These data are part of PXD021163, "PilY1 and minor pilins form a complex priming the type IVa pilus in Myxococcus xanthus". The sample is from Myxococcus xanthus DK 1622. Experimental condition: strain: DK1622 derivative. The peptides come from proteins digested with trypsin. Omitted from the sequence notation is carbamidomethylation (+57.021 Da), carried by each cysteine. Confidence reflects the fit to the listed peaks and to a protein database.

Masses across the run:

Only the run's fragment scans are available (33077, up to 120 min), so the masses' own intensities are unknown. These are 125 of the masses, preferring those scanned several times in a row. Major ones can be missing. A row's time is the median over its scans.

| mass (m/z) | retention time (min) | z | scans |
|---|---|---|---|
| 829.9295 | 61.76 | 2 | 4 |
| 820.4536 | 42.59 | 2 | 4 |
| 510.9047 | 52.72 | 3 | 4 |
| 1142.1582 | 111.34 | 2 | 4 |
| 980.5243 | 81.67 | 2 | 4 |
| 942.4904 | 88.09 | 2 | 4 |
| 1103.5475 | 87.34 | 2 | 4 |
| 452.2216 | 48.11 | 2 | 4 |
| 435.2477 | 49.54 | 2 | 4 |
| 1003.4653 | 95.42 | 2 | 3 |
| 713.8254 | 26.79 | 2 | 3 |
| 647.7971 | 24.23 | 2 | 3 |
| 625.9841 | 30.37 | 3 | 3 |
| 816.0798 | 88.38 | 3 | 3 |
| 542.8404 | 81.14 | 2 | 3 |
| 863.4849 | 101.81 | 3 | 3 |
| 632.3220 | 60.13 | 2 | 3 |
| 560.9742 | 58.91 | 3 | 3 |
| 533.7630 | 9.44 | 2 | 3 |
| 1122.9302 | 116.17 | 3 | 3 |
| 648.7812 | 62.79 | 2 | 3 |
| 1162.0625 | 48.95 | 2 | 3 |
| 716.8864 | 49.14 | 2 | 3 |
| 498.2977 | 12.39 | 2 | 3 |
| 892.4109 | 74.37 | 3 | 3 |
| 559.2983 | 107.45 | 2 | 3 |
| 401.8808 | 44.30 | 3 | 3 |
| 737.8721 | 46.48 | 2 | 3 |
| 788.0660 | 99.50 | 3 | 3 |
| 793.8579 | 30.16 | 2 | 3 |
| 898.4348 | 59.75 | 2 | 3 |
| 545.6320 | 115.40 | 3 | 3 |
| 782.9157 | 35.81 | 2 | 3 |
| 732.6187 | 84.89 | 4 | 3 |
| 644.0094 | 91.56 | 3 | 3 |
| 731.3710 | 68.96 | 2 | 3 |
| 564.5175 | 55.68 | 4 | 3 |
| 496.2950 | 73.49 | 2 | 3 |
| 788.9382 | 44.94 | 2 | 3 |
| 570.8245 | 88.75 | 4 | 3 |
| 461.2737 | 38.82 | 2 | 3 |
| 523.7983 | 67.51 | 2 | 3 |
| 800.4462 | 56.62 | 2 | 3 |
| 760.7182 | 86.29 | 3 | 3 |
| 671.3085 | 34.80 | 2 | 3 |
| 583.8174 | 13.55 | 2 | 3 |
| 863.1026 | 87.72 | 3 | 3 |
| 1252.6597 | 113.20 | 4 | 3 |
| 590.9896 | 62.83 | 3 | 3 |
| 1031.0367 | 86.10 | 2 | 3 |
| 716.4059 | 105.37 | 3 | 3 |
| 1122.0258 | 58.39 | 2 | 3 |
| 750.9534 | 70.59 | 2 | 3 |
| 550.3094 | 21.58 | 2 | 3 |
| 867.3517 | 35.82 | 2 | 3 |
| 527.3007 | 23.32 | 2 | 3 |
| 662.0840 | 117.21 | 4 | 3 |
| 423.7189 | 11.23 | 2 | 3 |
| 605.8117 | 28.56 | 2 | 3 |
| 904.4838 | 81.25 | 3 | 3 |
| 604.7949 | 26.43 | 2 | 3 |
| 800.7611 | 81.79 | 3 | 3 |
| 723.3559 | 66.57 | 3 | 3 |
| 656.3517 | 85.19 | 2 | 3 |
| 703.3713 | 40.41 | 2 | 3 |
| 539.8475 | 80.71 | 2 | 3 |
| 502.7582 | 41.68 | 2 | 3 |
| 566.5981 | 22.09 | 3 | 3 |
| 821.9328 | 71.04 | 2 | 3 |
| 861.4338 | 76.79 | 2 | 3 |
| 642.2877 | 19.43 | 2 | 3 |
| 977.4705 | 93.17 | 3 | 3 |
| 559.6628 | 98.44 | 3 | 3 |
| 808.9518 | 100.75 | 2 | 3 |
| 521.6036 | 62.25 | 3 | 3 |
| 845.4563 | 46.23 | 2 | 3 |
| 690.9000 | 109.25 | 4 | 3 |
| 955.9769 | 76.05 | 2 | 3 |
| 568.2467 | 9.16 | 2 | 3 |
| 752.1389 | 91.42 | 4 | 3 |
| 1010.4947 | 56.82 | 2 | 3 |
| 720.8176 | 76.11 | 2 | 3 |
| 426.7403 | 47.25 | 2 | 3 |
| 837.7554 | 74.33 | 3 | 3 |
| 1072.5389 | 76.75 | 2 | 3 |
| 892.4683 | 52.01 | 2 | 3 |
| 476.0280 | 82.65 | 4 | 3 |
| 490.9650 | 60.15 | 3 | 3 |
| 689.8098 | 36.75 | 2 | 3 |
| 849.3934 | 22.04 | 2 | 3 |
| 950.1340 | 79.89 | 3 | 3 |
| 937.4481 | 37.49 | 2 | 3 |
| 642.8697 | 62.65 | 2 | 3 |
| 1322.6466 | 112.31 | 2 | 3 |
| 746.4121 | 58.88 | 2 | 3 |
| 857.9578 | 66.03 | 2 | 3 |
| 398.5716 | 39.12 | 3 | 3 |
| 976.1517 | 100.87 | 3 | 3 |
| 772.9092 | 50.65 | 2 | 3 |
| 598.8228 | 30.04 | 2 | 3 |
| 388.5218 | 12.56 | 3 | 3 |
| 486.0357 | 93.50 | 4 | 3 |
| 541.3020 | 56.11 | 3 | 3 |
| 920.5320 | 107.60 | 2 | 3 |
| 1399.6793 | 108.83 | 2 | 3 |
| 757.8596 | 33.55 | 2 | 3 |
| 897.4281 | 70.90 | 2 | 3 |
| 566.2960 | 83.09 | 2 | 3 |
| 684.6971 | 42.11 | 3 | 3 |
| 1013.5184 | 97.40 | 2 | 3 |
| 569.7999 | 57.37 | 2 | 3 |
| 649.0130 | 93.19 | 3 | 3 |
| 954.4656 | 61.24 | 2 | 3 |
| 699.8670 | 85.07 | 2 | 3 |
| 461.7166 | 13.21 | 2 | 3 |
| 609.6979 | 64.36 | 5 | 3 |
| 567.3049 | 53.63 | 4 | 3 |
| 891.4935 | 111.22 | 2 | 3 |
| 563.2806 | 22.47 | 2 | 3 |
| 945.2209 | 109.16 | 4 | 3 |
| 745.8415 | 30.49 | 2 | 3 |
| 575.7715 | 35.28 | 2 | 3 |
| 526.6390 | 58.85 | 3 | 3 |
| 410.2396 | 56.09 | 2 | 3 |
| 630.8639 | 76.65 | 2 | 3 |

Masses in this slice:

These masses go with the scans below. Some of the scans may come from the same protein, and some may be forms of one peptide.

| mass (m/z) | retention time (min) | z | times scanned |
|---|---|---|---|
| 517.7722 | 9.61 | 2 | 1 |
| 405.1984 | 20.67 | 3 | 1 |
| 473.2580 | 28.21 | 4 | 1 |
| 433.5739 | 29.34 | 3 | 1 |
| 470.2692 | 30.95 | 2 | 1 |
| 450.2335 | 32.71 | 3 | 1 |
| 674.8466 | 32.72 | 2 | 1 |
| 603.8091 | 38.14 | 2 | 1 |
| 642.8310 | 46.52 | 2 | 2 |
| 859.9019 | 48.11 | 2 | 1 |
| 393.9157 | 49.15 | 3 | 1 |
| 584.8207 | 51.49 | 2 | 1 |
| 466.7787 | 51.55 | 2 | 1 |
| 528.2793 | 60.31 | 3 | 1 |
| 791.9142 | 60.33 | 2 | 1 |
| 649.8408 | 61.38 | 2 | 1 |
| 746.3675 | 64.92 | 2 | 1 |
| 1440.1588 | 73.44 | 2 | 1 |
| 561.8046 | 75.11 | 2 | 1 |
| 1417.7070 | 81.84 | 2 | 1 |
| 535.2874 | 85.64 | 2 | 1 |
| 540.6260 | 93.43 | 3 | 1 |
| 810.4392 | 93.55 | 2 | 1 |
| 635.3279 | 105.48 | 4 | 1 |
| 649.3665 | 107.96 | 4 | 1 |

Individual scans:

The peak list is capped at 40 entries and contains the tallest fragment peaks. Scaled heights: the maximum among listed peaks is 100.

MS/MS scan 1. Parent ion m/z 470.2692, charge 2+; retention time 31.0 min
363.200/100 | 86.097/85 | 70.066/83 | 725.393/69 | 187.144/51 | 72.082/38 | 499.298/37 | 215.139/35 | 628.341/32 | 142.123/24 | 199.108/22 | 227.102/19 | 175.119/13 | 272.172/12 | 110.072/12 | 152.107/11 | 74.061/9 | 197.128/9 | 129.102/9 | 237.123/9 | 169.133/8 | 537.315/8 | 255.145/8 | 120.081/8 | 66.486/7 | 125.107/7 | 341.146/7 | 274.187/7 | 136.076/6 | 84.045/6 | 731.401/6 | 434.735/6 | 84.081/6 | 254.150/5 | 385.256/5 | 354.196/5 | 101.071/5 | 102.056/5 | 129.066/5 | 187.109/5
Identified fragments: imm P (70.066) | imm T (74.061) | imm E-H2O (84.045) | imm L/I (86.097) | imm E (102.056) | y(1) (175.119) | a(2) (187.144) | b(2)-H2O (197.128) | internal TP (199.108) | b(2) (215.139) | internal PE (227.102) | y(2)-NH3 (255.145) | y(2) (272.172) | internal PEN (341.146) | y(6)-H2O(2+) (354.196) | y(6)(2+) (363.200) | y(3) (385.256) | y(4) (499.298) | y(5) (628.341) | y(6) (725.393)
Peptide matches: {"LTPENLPR": "highly likely, 90%"}

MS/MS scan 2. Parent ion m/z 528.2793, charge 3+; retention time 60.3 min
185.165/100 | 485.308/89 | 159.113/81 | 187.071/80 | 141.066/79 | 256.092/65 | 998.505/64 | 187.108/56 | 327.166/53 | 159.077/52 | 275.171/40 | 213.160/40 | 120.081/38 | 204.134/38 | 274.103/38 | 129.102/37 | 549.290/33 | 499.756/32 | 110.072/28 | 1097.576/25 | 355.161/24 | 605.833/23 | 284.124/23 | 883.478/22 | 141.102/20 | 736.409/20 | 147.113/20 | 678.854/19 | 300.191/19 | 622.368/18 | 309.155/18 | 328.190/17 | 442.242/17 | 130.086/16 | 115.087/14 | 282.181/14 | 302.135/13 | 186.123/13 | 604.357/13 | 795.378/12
Identified fragments: imm H (110.072) | imm F (120.081) | y(1)-H2O (129.102) | y(1)-NH3 (130.086) | y(1) (147.113) | a(2) (159.077) | internal VL-CO (185.165) | y(2)-H2O (186.123) | b(2) (187.071) | y(2)-NH3 (187.108) | y(2) (204.134) | internal VL (213.160) | b(3)-H2O (256.092) | b(3) (274.103) | y(3) (275.171) | internal PLA (282.181) | internal DSV-H2O (284.124) | internal SVL (300.191) | internal DSV (302.135) | b(4)-H2O (355.161) | y(8)(2+) (442.242) | y(5) (485.308) | y(9)(2+) (499.756) | y(10)(2+) (549.290) | y(11)(2+) (605.833) | y(6) (622.368) | y(7) (736.409) | y(8) (883.478) | y(9) (998.505) | y(10) (1097.576)
Peptide matches: {"ADSVLVDFNHPLAGK": "almost certain, 99%"}

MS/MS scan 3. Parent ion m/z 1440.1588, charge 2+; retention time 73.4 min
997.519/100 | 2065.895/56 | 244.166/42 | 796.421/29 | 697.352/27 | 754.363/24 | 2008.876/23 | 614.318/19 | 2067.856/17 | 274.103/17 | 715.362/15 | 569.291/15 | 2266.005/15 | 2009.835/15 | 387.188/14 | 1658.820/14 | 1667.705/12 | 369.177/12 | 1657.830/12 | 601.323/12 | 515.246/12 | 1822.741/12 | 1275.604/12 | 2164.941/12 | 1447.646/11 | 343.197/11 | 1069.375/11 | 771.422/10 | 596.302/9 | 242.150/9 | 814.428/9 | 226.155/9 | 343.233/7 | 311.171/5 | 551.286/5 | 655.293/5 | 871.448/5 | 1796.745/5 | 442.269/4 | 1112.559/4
Identified fragments: y(2)-H2O (226.155) | internal LQ (242.150) | y(2) (244.166) | b(3) (274.103) | internal TLQ (343.197) | y(3) (343.233) | b(4)-H2O (369.177) | b(4) (387.188) | internal TLQV (442.269) | b(5) (515.246) | b(6)-H2O (596.302) | y(5) (601.323) | b(6) (614.318) | internal PEGIEE (655.293) | b(7)-H2O (697.352) | b(7) (715.362) | y(7) (771.422) | b(8)-H2O (796.421) | b(8) (814.428) | b(9) (871.448) | y(9) (997.519) | y(10) (1112.559) | y(11) (1275.604) | y(13) (1447.646) | y(18) (2008.876) | y(19) (2065.895) | y(20) (2164.941) | y(21) (2266.005)
Peptide matches: {"GDTLQVTVGPDEGYGDYDPEGIEEVPK": "almost certain, 99%"}

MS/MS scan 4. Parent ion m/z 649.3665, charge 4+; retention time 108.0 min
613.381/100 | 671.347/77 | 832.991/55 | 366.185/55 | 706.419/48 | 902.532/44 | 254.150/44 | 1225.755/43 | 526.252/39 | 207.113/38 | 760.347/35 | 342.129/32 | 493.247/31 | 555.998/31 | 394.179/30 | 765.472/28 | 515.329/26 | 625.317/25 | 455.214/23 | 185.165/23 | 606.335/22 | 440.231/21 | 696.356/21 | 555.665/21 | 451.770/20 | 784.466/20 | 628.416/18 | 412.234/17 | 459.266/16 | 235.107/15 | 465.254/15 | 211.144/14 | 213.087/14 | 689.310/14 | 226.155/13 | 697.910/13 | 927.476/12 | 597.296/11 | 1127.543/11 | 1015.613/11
Identified fragments: a(2) (207.113) | internal PL (211.144) | internal PD (213.087) | b(2) (235.107) | internal PGV (254.150) | internal PDE (342.129) | internal PGVW (440.231) | y(8)(2+) (451.770) | internal PDEL (455.214) | y(5) (515.329) | internal PDELA (526.252) | y(15)(3+) (555.665) | y(15)(3+)+i (555.998) | y(11)(2+) (613.381) | internal PDELAV (625.317) | y(6) (628.416) | b(6) (689.310) | y(12)-NH3(2+) (697.910) | y(12)(2+) (706.419) | b(7) (760.347) | y(7) (765.472) | y(14)(2+) (784.466) | y(15)(2+) (832.991) | y(8) (902.532) | y(9) (1015.613) | y(11) (1225.755)
Peptide matches: {"YAPDELAVAPGVWPLIHHLGVALR": "highly likely, 90%"}

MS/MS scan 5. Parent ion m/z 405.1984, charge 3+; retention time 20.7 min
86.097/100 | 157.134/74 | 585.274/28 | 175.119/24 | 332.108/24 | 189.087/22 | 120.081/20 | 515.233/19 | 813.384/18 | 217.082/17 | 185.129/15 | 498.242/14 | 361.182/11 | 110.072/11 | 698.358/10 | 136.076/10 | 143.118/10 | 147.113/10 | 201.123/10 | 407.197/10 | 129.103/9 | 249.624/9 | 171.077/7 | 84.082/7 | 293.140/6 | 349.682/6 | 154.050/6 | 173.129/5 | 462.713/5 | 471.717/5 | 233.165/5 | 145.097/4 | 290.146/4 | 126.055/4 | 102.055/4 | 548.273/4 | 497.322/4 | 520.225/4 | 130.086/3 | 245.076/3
Identified fragments: imm L/I (86.097) | imm E (102.055) | imm H (110.072) | a(2) (157.134) | internal LS-CO (173.129) | y(1) (175.119) | b(2) (185.129) | internal SE-CO (189.087) | internal LS (201.123) | internal SE (217.082) | internal ED (245.076) | y(4)(2+) (249.624) | y(2) (290.146) | y(5)(2+) (293.140) | internal SED (332.108) | y(6)(2+) (349.682) | y(3) (361.182) | y(7)(2+) (407.197) | y(8)-H2O(2+) (462.713) | y(8)(2+) (471.717) | y(4) (498.242) | y(9)(2+) (515.233) | y(5) (585.274) | y(6) (698.358) | y(7) (813.384)
Peptide matches: {"ALSEDLSHADR": "almost certain, 99%"}

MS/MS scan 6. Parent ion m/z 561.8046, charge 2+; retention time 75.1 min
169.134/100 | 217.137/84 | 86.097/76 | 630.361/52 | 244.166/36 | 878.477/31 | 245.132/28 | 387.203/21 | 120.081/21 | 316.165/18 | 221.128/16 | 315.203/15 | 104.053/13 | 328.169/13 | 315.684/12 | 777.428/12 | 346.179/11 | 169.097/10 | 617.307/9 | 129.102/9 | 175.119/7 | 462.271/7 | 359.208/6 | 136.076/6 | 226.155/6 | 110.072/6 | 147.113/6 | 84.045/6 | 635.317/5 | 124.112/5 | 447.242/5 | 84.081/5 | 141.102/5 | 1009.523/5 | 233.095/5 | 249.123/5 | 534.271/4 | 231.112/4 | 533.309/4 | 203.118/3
Identified fragments: imm K-NH3 (84.081) | imm L/I (86.097) | imm M (104.053) | imm F (120.081) | y(1)-H2O (129.102) | internal PA-CO (141.102) | y(1) (147.113) | internal PA (169.097) | a(2) (217.137) | internal TF-CO (221.128) | y(2)-H2O (226.155) | internal TF-H2O (231.112) | internal MT (233.095) | y(2) (244.166) | b(2) (245.132) | internal TF (249.123) | y(3) (315.203) | y(6)(2+) (315.684) | internal FPA (316.165) | b(3)-H2O (328.169) | b(3) (346.179) | internal PAFA (387.203) | y(4) (462.271) | y(5) (533.309) | y(6) (630.361) | y(7) (777.428) | y(8) (878.477) | y(9) (1009.523)
Peptide matches: {"LMTFPAFAPK": "almost certain, 99%"}

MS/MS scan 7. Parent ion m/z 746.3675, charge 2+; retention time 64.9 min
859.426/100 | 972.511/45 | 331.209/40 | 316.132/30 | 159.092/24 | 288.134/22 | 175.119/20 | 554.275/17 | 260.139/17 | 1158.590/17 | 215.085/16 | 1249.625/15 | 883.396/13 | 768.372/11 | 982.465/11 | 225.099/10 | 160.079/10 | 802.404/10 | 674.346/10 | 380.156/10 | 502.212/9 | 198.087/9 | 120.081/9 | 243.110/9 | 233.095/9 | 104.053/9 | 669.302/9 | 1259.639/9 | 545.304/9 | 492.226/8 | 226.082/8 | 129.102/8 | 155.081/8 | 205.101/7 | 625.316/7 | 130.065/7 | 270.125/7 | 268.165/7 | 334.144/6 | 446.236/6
Identified fragments: imm M (104.053) | imm W (159.092) | y(1) (175.119) | a(2) (205.101) | b(2)-H2O (215.085) | b(2) (233.095) | internal TW-CO (260.139) | internal TW-H2O (270.125) | internal TW (288.134) | b(3)-H2O (316.132) | y(3) (331.209) | b(3) (334.144) | y(4) (446.236) | b(4)-H2O (502.212) | y(5) (545.304) | y(6) (674.346) | y(7) (802.404) | y(8) (859.426) | y(9) (972.511) | y(10) (1158.590) | y(11) (1259.639)
Peptide matches: {"MTTWLGQEVDGVR": "almost certain, 99%"}

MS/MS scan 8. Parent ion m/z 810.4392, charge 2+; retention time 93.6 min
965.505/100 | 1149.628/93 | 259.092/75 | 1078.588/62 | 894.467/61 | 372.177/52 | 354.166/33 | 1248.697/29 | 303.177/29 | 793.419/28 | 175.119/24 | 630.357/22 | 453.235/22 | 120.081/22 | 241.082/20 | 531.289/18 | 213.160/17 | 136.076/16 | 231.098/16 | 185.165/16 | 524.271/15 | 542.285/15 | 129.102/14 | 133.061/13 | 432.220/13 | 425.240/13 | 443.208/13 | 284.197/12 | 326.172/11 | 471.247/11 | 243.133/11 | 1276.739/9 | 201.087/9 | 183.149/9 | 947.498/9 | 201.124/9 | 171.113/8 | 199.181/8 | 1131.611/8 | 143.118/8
Identified fragments: imm Y (136.076) | internal VA-CO (143.118) | internal VA (171.113) | y(1) (175.119) | internal LV-CO (185.165) | internal LV (213.160) | a(2) (231.098) | b(2)-H2O (241.082) | internal EL (243.133) | b(2) (259.092) | internal LVA (284.197) | y(2) (303.177) | b(3)-H2O (354.166) | b(3) (372.177) | y(3) (432.220) | b(4)-H2O (453.235) | b(4) (471.247) | b(5)-H2O (524.271) | y(4) (531.289) | b(5) (542.285) | y(5) (630.357) | y(6) (793.419) | y(7) (894.467) | y(8)-H2O (947.498) | y(8) (965.505) | y(9) (1078.588) | y(10)-H2O (1131.611) | y(10) (1149.628) | y(11) (1248.697)
Peptide matches: {"EELVALATYVVEQR": "almost certain, 99%"}

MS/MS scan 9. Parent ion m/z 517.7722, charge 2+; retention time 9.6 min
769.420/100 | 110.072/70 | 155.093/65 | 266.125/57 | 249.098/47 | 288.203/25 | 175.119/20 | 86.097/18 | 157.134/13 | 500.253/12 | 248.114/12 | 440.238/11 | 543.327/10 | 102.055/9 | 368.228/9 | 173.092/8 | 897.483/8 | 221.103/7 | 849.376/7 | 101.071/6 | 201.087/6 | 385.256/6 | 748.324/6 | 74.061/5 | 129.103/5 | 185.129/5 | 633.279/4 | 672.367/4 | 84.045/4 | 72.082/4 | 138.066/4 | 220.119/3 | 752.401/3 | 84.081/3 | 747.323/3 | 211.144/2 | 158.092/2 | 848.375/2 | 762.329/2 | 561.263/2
Identified fragments: imm E-H2O (84.045) | imm L/I (86.097) | imm Q (101.071) | imm E (102.055) | imm H (110.072) | y(1)-NH3 (158.092) | y(1) (175.119) | internal PL (211.144) | b(2)-H2O (248.114) | b(2)-NH3 (249.098) | b(2) (266.125) | y(2) (288.203) | y(3)-NH3 (368.228) | y(3) (385.256) | y(8)-H2O(2+) (440.238) | y(5) (543.327) | y(6) (672.367) | y(7)-NH3 (752.401) | y(7) (769.420) | y(8) (897.483)
Peptide matches: {"HQPESAPLR": "almost certain, 99%"}

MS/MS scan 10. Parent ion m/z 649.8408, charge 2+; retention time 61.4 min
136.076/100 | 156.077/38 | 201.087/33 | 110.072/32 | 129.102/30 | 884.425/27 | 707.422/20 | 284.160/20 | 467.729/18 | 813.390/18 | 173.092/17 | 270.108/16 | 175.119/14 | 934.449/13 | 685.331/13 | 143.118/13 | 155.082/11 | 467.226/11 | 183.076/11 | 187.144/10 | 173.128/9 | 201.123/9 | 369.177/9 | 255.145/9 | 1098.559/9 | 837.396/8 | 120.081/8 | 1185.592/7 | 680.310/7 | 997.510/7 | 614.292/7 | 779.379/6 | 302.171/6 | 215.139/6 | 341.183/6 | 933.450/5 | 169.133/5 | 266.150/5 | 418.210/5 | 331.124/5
Identified fragments: imm F (120.081) | imm Y (136.076) | a(2) (173.128) | y(1) (175.119) | internal TL-CO (187.144) | b(2) (201.123) | internal TL (215.139) | b(3)-H2O (284.160) | b(3) (302.171) | internal AQAF (418.210) | y(3) (467.226) | y(4) (614.292) | y(5) (685.331) | y(6) (813.390) | y(7) (884.425) | y(8) (997.510) | y(9) (1098.559) | y(10) (1185.592)
Peptide matches: {"ISTLAQAFYER": "almost certain, 99%"}

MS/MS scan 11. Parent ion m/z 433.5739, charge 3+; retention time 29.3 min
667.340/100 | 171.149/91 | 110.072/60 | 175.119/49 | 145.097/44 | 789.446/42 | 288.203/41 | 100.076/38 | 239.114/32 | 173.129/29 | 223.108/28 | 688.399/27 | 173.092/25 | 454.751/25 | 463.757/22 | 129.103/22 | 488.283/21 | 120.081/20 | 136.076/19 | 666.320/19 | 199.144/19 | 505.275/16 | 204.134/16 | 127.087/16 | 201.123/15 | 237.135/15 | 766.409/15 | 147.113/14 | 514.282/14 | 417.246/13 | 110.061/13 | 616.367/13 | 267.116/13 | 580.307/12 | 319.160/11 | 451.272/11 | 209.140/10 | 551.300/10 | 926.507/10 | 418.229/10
Identified fragments: imm H (110.072) | a(2) (145.097) | b(2) (173.092) | internal TV-CO (173.129) | y(1) (175.119) | internal TV (201.123) | internal TH (239.114) | y(2) (288.203) | y(3) (417.246) | y(8)-H2O(2+) (454.751) | y(8)(2+) (463.757) | y(4) (488.283) | y(9)-H2O(2+) (505.275) | y(9)(2+) (514.282) | y(6) (688.399) | y(7) (789.446) | y(8) (926.507)
Peptide matches: {"ATVTHTSLAEIR": "almost certain, 99%"}

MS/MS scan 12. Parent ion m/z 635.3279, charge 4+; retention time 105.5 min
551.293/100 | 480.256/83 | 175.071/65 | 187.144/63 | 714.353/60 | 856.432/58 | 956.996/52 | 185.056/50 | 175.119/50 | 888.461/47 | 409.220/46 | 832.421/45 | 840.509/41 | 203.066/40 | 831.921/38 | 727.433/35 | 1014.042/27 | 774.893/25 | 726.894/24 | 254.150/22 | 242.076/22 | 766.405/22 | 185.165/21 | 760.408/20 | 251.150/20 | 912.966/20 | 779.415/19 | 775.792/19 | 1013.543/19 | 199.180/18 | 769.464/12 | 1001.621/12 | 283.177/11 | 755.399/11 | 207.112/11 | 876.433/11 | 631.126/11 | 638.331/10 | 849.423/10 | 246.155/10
Identified fragments: a(2) (175.071) | y(1) (175.119) | b(2)-H2O (185.056) | b(2) (203.066) | b(3)-H2O (242.076) | y(2) (246.155) | internal LH (251.150) | internal PGV (254.150) | y(3) (409.220) | y(4) (480.256) | y(5) (551.293) | y(17)(3+) (638.331) | y(6) (714.353) | y(21)(3+) (760.408) | y(14)(2+) (766.405) | b(16)(2+) (774.893) | y(22)(3+) (779.415) | y(15)(2+) (831.921) | y(15)(2+)+i (832.421) | b(17)(2+) (856.432) | y(16)(2+) (888.461) | b(18)(2+) (912.966) | y(17)(2+) (956.996) | y(18)(2+) (1013.543) | y(18)(2+)+i (1014.042)
Peptide matches: {"DSGPGVLHLMTARAAAYLYAAYAR": "almost certain, 99%"}

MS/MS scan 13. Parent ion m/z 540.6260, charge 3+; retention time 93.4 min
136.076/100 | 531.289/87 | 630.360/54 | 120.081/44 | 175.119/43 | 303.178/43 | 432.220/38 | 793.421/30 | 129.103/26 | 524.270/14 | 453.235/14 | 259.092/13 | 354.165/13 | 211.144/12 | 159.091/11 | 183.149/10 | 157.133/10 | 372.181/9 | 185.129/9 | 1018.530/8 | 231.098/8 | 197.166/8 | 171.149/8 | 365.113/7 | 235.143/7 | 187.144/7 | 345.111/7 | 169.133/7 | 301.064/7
The same neutral mass as scan 8, at another charge and at about the same time. Recurring here: scan 8's b(2), b(3), y(1), y(2), y(3), y(4), y(5) and y(6).
Identified fragments: imm Y (136.076) | internal AL-CO (157.133) | y(1) (175.119) | internal AL (185.129) | a(2) (231.098) | b(2) (259.092) | y(2) (303.178) | b(3)-H2O (354.165) | b(3) (372.181) | y(3) (432.220) | b(4)-H2O (453.235) | b(5)-H2O (524.270) | y(4) (531.289) | y(5) (630.360) | y(6) (793.421)
Peptide matches: {"EELVALATYVVEQR": "almost certain, 99%"}

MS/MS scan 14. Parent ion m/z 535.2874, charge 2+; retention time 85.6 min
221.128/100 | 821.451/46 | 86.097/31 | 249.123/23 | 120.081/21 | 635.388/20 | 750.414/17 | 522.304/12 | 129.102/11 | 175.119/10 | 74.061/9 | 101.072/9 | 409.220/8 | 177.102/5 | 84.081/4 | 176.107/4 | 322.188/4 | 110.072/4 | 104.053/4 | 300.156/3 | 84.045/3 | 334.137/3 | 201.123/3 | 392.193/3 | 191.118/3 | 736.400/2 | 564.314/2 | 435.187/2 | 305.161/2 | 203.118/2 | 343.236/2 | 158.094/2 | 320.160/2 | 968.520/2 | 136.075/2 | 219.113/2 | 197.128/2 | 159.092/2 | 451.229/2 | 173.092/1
Identified fragments: a(1) (74.061) | imm L/I (86.097) | imm F (120.081) | y(1)-NH3 (158.094) | y(1) (175.119) | internal FA-CO (191.118) | internal LS (201.123) | internal FA (219.113) | a(2) (221.128) | b(2) (249.123) | internal ADL (300.156) | y(2)-NH3 (305.161) | b(3) (320.160) | y(2) (322.188) | internal FAD (334.137) | y(3)-NH3 (392.193) | y(3) (409.220) | b(4) (435.187) | y(4) (522.304) | y(5) (635.388) | y(6) (750.414) | y(7) (821.451) | y(8) (968.520)
Peptide matches: {"TFADLLSFR": "almost certain, 99%"}

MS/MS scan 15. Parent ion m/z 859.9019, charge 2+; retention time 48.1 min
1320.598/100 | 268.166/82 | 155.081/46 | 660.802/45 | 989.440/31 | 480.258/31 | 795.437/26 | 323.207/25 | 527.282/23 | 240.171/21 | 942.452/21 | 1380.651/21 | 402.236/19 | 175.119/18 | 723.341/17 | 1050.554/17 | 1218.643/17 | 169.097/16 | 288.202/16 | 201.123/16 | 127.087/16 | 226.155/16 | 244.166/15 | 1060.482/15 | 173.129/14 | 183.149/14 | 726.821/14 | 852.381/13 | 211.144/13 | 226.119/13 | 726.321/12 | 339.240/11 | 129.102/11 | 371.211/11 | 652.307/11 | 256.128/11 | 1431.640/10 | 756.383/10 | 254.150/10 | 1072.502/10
Identified fragments: a(2) (127.087) | b(2) (155.081) | y(1) (175.119) | internal PL-CO (183.149) | internal PL (211.144) | a(3) (240.171) | b(3) (268.166) | y(4) (480.258) | y(6) (652.307) | y(12)(2+) (660.802) | y(7) (723.341) | y(13)(2+) (726.321) | y(13)(2+)+i (726.821) | y(8) (852.381) | y(9) (989.440) | y(10) (1060.482) | y(12) (1320.598)
Peptide matches: {"GPLMPYAHEAGDASFR": "almost certain, 99%"}
Probably co-isolated: VTAVTPPAPAASPQAPAPASPGPAAPSAK [z=3] - b(2) (201.123) | y(4) (402.236) | y(9) (795.437) | y(12) (1050.554) | y(14) (1218.643)

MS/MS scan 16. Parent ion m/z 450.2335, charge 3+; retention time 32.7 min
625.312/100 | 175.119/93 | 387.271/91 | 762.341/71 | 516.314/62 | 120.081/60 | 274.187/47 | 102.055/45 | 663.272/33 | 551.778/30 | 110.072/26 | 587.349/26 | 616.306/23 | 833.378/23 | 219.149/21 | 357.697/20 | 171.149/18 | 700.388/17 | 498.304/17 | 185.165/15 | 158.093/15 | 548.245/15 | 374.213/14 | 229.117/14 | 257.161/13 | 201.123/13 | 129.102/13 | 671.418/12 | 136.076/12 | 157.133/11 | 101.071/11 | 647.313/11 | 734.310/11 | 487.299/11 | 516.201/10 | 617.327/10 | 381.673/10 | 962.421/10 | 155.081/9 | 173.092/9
Identified fragments: imm E (102.055) | imm F (120.081) | y(1)-NH3 (158.093) | y(1) (175.119) | a(2) (219.149) | y(2)-NH3 (257.161) | y(2) (274.187) | b(6)(2+) (381.673) | y(3) (387.271) | y(4)-H2O (498.304) | internal REDD (516.201) | y(4) (516.314) | internal FRED (548.245) | y(9)(2+) (551.778) | y(5) (587.349) | y(10)-H2O(2+) (616.306) | y(10)(2+) (625.312) | b(5) (647.313) | b(6) (762.341) | b(7) (833.378) | b(8) (962.421)
Peptide matches: {"VFREDDAELVR": "almost certain, 99%"}

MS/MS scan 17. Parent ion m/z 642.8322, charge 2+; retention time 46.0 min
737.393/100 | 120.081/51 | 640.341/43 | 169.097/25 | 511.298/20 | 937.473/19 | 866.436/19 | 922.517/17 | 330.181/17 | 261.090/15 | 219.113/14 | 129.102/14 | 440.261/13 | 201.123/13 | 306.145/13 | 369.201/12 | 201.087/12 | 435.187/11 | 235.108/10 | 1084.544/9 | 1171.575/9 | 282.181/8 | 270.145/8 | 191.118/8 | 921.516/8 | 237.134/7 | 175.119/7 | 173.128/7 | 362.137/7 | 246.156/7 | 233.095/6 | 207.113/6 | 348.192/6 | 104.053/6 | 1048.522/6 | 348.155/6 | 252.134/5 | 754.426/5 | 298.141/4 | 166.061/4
Identified fragments: imm F (120.081) | internal AP (169.097) | a(2) (173.128) | y(1) (175.119) | internal FA-CO (191.118) | internal AE (201.087) | b(2) (201.123) | internal SF-CO (207.113) | internal FA (219.113) | internal SF (235.108) | internal AEP (298.141) | internal SFA (306.145) | b(3)-H2O (330.181) | internal FAE (348.155) | b(3) (348.192) | y(7)(2+) (369.201) | internal SFAE (435.187) | y(4) (440.261) | y(5) (511.298) | y(6) (640.341) | y(7) (737.393) | y(8) (866.436) | y(9) (937.473) | y(10) (1084.544) | y(11) (1171.575)
Peptide matches: {"ISFAEPEAPAPR": "almost certain, 99%"}

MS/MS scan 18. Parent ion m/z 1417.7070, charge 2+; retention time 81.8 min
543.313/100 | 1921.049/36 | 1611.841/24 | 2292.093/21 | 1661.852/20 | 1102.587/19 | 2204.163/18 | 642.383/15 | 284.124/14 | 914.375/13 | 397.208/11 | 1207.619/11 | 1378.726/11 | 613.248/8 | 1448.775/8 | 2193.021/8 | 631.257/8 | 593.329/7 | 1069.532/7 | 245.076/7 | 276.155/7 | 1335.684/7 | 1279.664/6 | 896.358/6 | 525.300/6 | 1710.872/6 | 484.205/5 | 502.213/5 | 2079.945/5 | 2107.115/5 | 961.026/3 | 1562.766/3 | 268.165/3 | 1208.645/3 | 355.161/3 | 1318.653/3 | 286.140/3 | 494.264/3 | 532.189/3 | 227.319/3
Identified fragments: internal DE (245.076) | internal PGL (268.165) | y(2) (276.155) | internal EPG (284.124) | b(3) (286.140) | internal GEPL (397.208) | b(5)-H2O (484.205) | internal PGEPL (494.264) | b(5) (502.213) | y(5)-H2O (525.300) | y(5) (543.313) | internal PGEPLV (593.329) | b(6)-H2O (613.248) | b(6) (631.257) | y(6) (642.383) | b(9)-H2O (896.358) | b(9) (914.375) | y(17)(2+) (961.026) | y(20)(2+) (1102.587) | y(11) (1207.619) | y(12)-NH3 (1318.653) | y(12) (1335.684) | y(13) (1448.775) | y(14) (1611.841) | y(17) (1921.049) | b(19) (2079.945) | y(19) (2107.115) | b(20) (2193.021) | y(20) (2204.163) | b(21) (2292.093)
Peptide matches: {"AVDESEPGEPLVYLQGHEEIVPGLEK": "almost certain, 98%"}

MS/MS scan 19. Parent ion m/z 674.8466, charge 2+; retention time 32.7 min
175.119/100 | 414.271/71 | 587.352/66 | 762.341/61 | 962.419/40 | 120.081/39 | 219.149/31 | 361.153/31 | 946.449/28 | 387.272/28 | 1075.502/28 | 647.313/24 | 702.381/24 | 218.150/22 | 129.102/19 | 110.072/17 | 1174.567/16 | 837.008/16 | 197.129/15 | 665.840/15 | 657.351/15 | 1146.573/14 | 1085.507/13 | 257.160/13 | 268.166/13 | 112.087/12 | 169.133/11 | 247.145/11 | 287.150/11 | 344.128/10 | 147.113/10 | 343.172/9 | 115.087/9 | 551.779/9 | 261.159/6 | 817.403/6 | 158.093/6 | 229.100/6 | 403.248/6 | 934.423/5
Same neutral mass as scan 16, in a different charge state and at about the same time. Shared peaks include scan 16's b(5), b(6), b(8), y(1), y(3), y(5) and y(9)(2+).
Identified fragments: imm R-NH3 (112.087) | imm F (120.081) | y(1)-NH3 (158.093) | y(1) (175.119) | a(2) (219.149) | b(2) (247.145) | y(2)-NH3 (257.160) | y(3) (387.272) | b(3) (403.248) | y(9)(2+) (551.779) | y(5) (587.352) | b(5) (647.313) | precursor-H2O(2+) (665.840) | y(6) (702.381) | b(6) (762.341) | y(7) (817.403) | a(8) (934.423) | y(8) (946.449) | b(8) (962.419) | b(9) (1075.502) | y(9)-NH3 (1085.507) | a(10) (1146.573) | b(10) (1174.567)
Peptide matches: {"VFREDDAELVR": "almost certain, 99%"}

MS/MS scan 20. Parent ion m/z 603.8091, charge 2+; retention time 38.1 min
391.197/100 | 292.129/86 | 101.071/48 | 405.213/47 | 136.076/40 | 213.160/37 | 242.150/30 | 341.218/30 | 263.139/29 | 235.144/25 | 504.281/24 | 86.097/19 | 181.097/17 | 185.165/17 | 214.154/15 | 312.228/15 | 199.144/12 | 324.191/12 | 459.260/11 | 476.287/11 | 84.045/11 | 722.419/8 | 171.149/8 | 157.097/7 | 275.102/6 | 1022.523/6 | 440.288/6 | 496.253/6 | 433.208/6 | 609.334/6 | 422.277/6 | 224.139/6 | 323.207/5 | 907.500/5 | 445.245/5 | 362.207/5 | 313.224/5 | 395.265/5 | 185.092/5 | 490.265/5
Identified fragments: imm Q-NH3 (84.045) | imm L/I (86.097) | imm Q (101.071) | imm Y (136.076) | a(2) (157.097) | b(2) (185.092) | y(8)-H2O(2+) (445.245) | y(4) (496.253) | y(5) (609.334) | y(6) (722.419) | y(8) (907.500) | y(9) (1022.523)
Peptide matches: {"SPDGQLLYSAR": "highly likely, 90%"}

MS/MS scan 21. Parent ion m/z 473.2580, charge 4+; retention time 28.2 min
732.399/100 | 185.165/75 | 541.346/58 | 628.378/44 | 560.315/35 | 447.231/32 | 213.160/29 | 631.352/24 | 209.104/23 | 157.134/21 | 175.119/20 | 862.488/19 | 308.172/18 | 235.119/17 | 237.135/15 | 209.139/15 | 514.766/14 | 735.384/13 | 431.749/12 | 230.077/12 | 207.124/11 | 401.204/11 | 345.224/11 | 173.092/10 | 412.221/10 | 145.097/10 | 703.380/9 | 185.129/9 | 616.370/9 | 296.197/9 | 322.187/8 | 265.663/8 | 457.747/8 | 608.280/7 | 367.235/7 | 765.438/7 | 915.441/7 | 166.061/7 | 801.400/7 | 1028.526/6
Identified fragments: a(2) (157.134) | y(1) (175.119) | b(2) (185.129) | internal PVV (296.197) | b(6)(2+) (308.172) | b(3) (322.187) | y(3) (345.224) | internal PVVA (367.235) | b(8)(2+) (401.204) | y(8)(2+) (431.749) | b(9)(2+) (457.747) | b(10)(2+) (514.766) | y(5) (541.346) | y(6) (628.378) | y(14)(2+) (735.384) | y(7) (765.438) | b(8) (801.400) | y(8) (862.488) | b(10) (1028.526)
Peptide matches: {"LAHVHGADLNPHSPVVAR": "almost certain, 99%"}

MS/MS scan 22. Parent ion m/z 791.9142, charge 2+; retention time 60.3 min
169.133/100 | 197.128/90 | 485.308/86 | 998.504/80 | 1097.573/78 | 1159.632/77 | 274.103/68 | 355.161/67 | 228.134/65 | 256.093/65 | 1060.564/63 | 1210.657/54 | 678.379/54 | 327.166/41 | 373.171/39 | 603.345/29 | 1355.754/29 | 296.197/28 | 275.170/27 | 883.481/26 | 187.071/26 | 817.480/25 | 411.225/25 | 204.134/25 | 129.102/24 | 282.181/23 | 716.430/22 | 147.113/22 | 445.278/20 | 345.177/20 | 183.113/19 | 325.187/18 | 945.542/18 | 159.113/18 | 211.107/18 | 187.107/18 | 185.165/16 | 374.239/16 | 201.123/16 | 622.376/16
The same neutral mass as scan 2, in a different charge state and at about the same time. Shared peaks include that scan's b(3), y(1), y(2), y(3), y(5), y(8), y(9) and y(10).
Identified fragments: y(1)-H2O (129.102) | y(1) (147.113) | b(2) (187.071) | y(2)-NH3 (187.107) | y(2) (204.134) | b(3)-H2O (256.093) | b(3) (274.103) | y(3) (275.170) | internal PLA (282.181) | a(4) (345.177) | b(4)-H2O (355.161) | b(4) (373.171) | y(5) (485.308) | y(8) (883.481) | y(9) (998.504) | y(10) (1097.573) | y(11) (1210.657)
Peptide matches: {"ADSVLVDFNHPLAGK": "almost certain, 99%"}
Probably co-isolated: LNPVVDQTLSAANLK [z=2] - b(2) (228.134) | b(3) (325.187) | y(3) (374.239) | y(4) (445.278) | y(6) (603.345) | y(7) (716.430) | y(8) (817.480) | y(9) (945.542) | y(10) (1060.564) | y(11) (1159.632) | y(13) (1355.754)

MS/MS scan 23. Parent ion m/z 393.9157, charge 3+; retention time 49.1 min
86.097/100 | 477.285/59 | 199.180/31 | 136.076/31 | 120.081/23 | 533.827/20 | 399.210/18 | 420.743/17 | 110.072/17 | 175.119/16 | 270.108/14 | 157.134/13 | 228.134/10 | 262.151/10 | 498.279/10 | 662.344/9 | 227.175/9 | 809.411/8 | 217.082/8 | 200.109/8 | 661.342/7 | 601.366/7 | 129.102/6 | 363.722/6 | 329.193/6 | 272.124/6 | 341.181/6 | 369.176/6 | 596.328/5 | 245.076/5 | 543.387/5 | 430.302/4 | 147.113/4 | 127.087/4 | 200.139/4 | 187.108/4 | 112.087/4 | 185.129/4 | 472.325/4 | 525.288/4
Identified fragments: imm L/I (86.097) | imm R-NH3 (112.087) | internal LA-CO (157.134) | y(1) (175.119) | internal LA (185.129) | a(2) (199.180) | internal LN-CO (200.139) | b(2) (227.175) | internal LN (228.134) | y(3) (329.193) | y(7)(2+) (363.722) | y(8)(2+) (420.743) | y(9)(2+) (477.285) | y(5)-NH3 (525.288) | y(10)(2+) (533.827) | y(6)-NH3 (596.328)
Peptide matches: {"LLLNLAGRPGR": "almost certain, 99%"}

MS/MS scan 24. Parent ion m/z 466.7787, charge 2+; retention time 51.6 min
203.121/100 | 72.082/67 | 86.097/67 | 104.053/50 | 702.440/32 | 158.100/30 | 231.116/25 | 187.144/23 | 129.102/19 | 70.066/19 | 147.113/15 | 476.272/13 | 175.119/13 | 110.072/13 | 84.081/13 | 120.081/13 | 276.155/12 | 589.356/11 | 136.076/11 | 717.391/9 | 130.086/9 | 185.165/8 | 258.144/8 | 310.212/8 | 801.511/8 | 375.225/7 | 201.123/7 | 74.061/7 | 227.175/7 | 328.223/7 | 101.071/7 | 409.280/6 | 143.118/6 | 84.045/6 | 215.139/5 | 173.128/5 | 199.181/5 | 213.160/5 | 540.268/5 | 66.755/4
Identified fragments: imm V (72.082) | imm T (74.061) | imm E-H2O (84.045) | imm K-NH3 (84.081) | imm L/I (86.097) | imm M (104.053) | y(1)-H2O (129.102) | y(1)-NH3 (130.086) | y(1) (147.113) | internal TV-CO (173.128) | internal VL-CO (185.165) | internal LT-CO (187.144) | internal LL-CO (199.181) | internal TV (201.123) | a(2) (203.121) | internal VL (213.160) | internal LT (215.139) | internal LL (227.175) | b(2) (231.116) | y(2)-H2O (258.144) | y(2) (276.155) | internal LLT-H2O (310.212) | internal LLT (328.223) | y(3) (375.225) | y(4) (476.272) | y(5) (589.356) | y(6) (702.440) | y(7) (801.511)
Peptide matches: {"MVLLTVEK": "almost certain, 99%"}

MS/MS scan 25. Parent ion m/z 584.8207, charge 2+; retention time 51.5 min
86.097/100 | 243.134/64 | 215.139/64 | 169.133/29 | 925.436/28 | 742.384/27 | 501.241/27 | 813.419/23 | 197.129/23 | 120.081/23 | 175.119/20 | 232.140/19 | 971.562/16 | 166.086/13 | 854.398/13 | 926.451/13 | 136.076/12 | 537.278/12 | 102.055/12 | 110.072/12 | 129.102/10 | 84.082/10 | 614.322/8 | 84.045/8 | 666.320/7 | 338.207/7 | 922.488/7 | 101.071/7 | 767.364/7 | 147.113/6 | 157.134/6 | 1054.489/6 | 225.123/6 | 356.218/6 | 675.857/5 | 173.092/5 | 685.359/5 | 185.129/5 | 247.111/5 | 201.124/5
Identified fragments: imm E-H2O (84.045) | imm L/I (86.097) | a(1) (102.055) | internal LA-CO (157.134) | y(1) (175.119) | internal LA (185.129) | a(2) (215.139) | b(2)-H2O (225.123) | y(2) (232.140) | b(2) (243.134) | b(3)-H2O (338.207) | b(3) (356.218) | y(5) (501.241) | y(6) (614.322) | y(7) (685.359) | y(8) (742.384) | y(9) (813.419)
Peptide matches: {"ELLAGALPGDGR": "almost certain, 99%"}

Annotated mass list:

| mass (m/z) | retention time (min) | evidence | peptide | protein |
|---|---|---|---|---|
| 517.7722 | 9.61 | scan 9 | HQPESAPLR | S-adenosyl-L-methionine: L-methionine S-methyltransferase (Q1DD90) |
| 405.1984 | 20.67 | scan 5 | ALSEDLSHADR | S-adenosyl-L-methionine: L-methionine S-methyltransferase (Q1DD90) |
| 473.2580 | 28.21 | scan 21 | LAHVHGADLNPHSPVVAR | S-adenosyl-L-methionine: L-methionine S-methyltransferase (Q1DD90) |
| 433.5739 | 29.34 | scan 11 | ATVTHTSLAEIR | S-adenosyl-L-methionine: L-methionine S-methyltransferase (Q1DD90) |
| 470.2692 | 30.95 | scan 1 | LTPENLPR | S-adenosyl-L-methionine: L-methionine S-methyltransferase (Q1DD90) |
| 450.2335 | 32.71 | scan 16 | VFREDDAELVR | S-adenosyl-L-methionine: L-methionine S-methyltransferase (Q1DD90) |
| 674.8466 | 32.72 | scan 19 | VFREDDAELVR | S-adenosyl-L-methionine: L-methionine S-methyltransferase (Q1DD90) |
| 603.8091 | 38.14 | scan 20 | SPDGQLLYSAR | S-adenosyl-L-methionine: L-methionine S-methyltransferase (Q1DD90) |
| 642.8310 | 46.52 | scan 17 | ISFAEPEAPAPR | S-adenosyl-L-methionine: L-methionine S-methyltransferase (Q1DD90) |
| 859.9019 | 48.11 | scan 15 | GPLMPYAHEAGDASFR | S-adenosyl-L-methionine: L-methionine S-methyltransferase (Q1DD90) |
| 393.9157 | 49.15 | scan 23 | LLLNLAGRPGR | S-adenosyl-L-methionine: L-methionine S-methyltransferase (Q1DD90) |
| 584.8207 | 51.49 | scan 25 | ELLAGALPGDGR | S-adenosyl-L-methionine: L-methionine S-methyltransferase (Q1DD90) |
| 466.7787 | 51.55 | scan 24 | MVLLTVEK | S-adenosyl-L-methionine: L-methionine S-methyltransferase (Q1DD90) |
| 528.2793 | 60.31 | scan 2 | ADSVLVDFNHPLAGK | Peptidyl-prolyl cis-trans isomerase (A0AAE6KWD1) |
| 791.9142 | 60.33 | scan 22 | ADSVLVDFNHPLAGK | Peptidyl-prolyl cis-trans isomerase (A0AAE6KWD1) |
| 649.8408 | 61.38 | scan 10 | ISTLAQAFYER | S-adenosyl-L-methionine: L-methionine S-methyltransferase (Q1DD90) |
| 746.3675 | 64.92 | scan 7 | MTTWLGQEVDGVR | S-adenosyl-L-methionine: L-methionine S-methyltransferase (Q1DD90) |
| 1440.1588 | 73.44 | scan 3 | GDTLQVTVGPDEGYGDYDPEGIEEVPK | Peptidyl-prolyl cis-trans isomerase (A0AAE6KWD1) |
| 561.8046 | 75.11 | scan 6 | LMTFPAFAPK | S-adenosyl-L-methionine: L-methionine S-methyltransferase (Q1DD90) |
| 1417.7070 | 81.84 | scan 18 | AVDESEPGEPLVYLQGHEEIVPGLEK | Peptidyl-prolyl cis-trans isomerase (A0AAE6KWD1) |
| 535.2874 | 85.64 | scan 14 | TFADLLSFR | S-adenosyl-L-methionine: L-methionine S-methyltransferase (Q1DD90) |
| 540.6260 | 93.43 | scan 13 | EELVALATYVVEQR | S-adenosyl-L-methionine: L-methionine S-methyltransferase (Q1DD90) |
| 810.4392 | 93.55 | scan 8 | EELVALATYVVEQR | S-adenosyl-L-methionine: L-methionine S-methyltransferase (Q1DD90) |
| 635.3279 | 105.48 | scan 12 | DSGPGVLHLMTARAAAYLYAAYAR | S-adenosyl-L-methionine: L-methionine S-methyltransferase (Q1DD90) |
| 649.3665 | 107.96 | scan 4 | YAPDELAVAPGVWPLIHHLGVALR | S-adenosyl-L-methionine: L-methionine S-methyltransferase (Q1DD90) |

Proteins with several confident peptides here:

- Scans 1, 4, 5, 6, 7, 8, 9, 10, 11, 12, 13, 14, 15, 16, 17, 19, 20, 21, 23, 24 and 25: 19 peptides of S-adenosyl-L-methionine: L-methionine S-methyltransferase (MXAN_1123, Q1DD90). These scans cover residues 17-27, 44-52, 122-139, 239-249, 379-394, 459-470, 480-487, 584-615, 631-651, 701-724, 792-805, 877-911, 931-942 and 957-977 of its 1031 residues.
- Scans 2, 3, 18 and 22: 3 peptides of Peptidyl-prolyl cis-trans isomerase (BHS09_18915, A0AAE6KWD1). These scans cover residues 22-47, 55-81 and 115-129 of its 160 residues.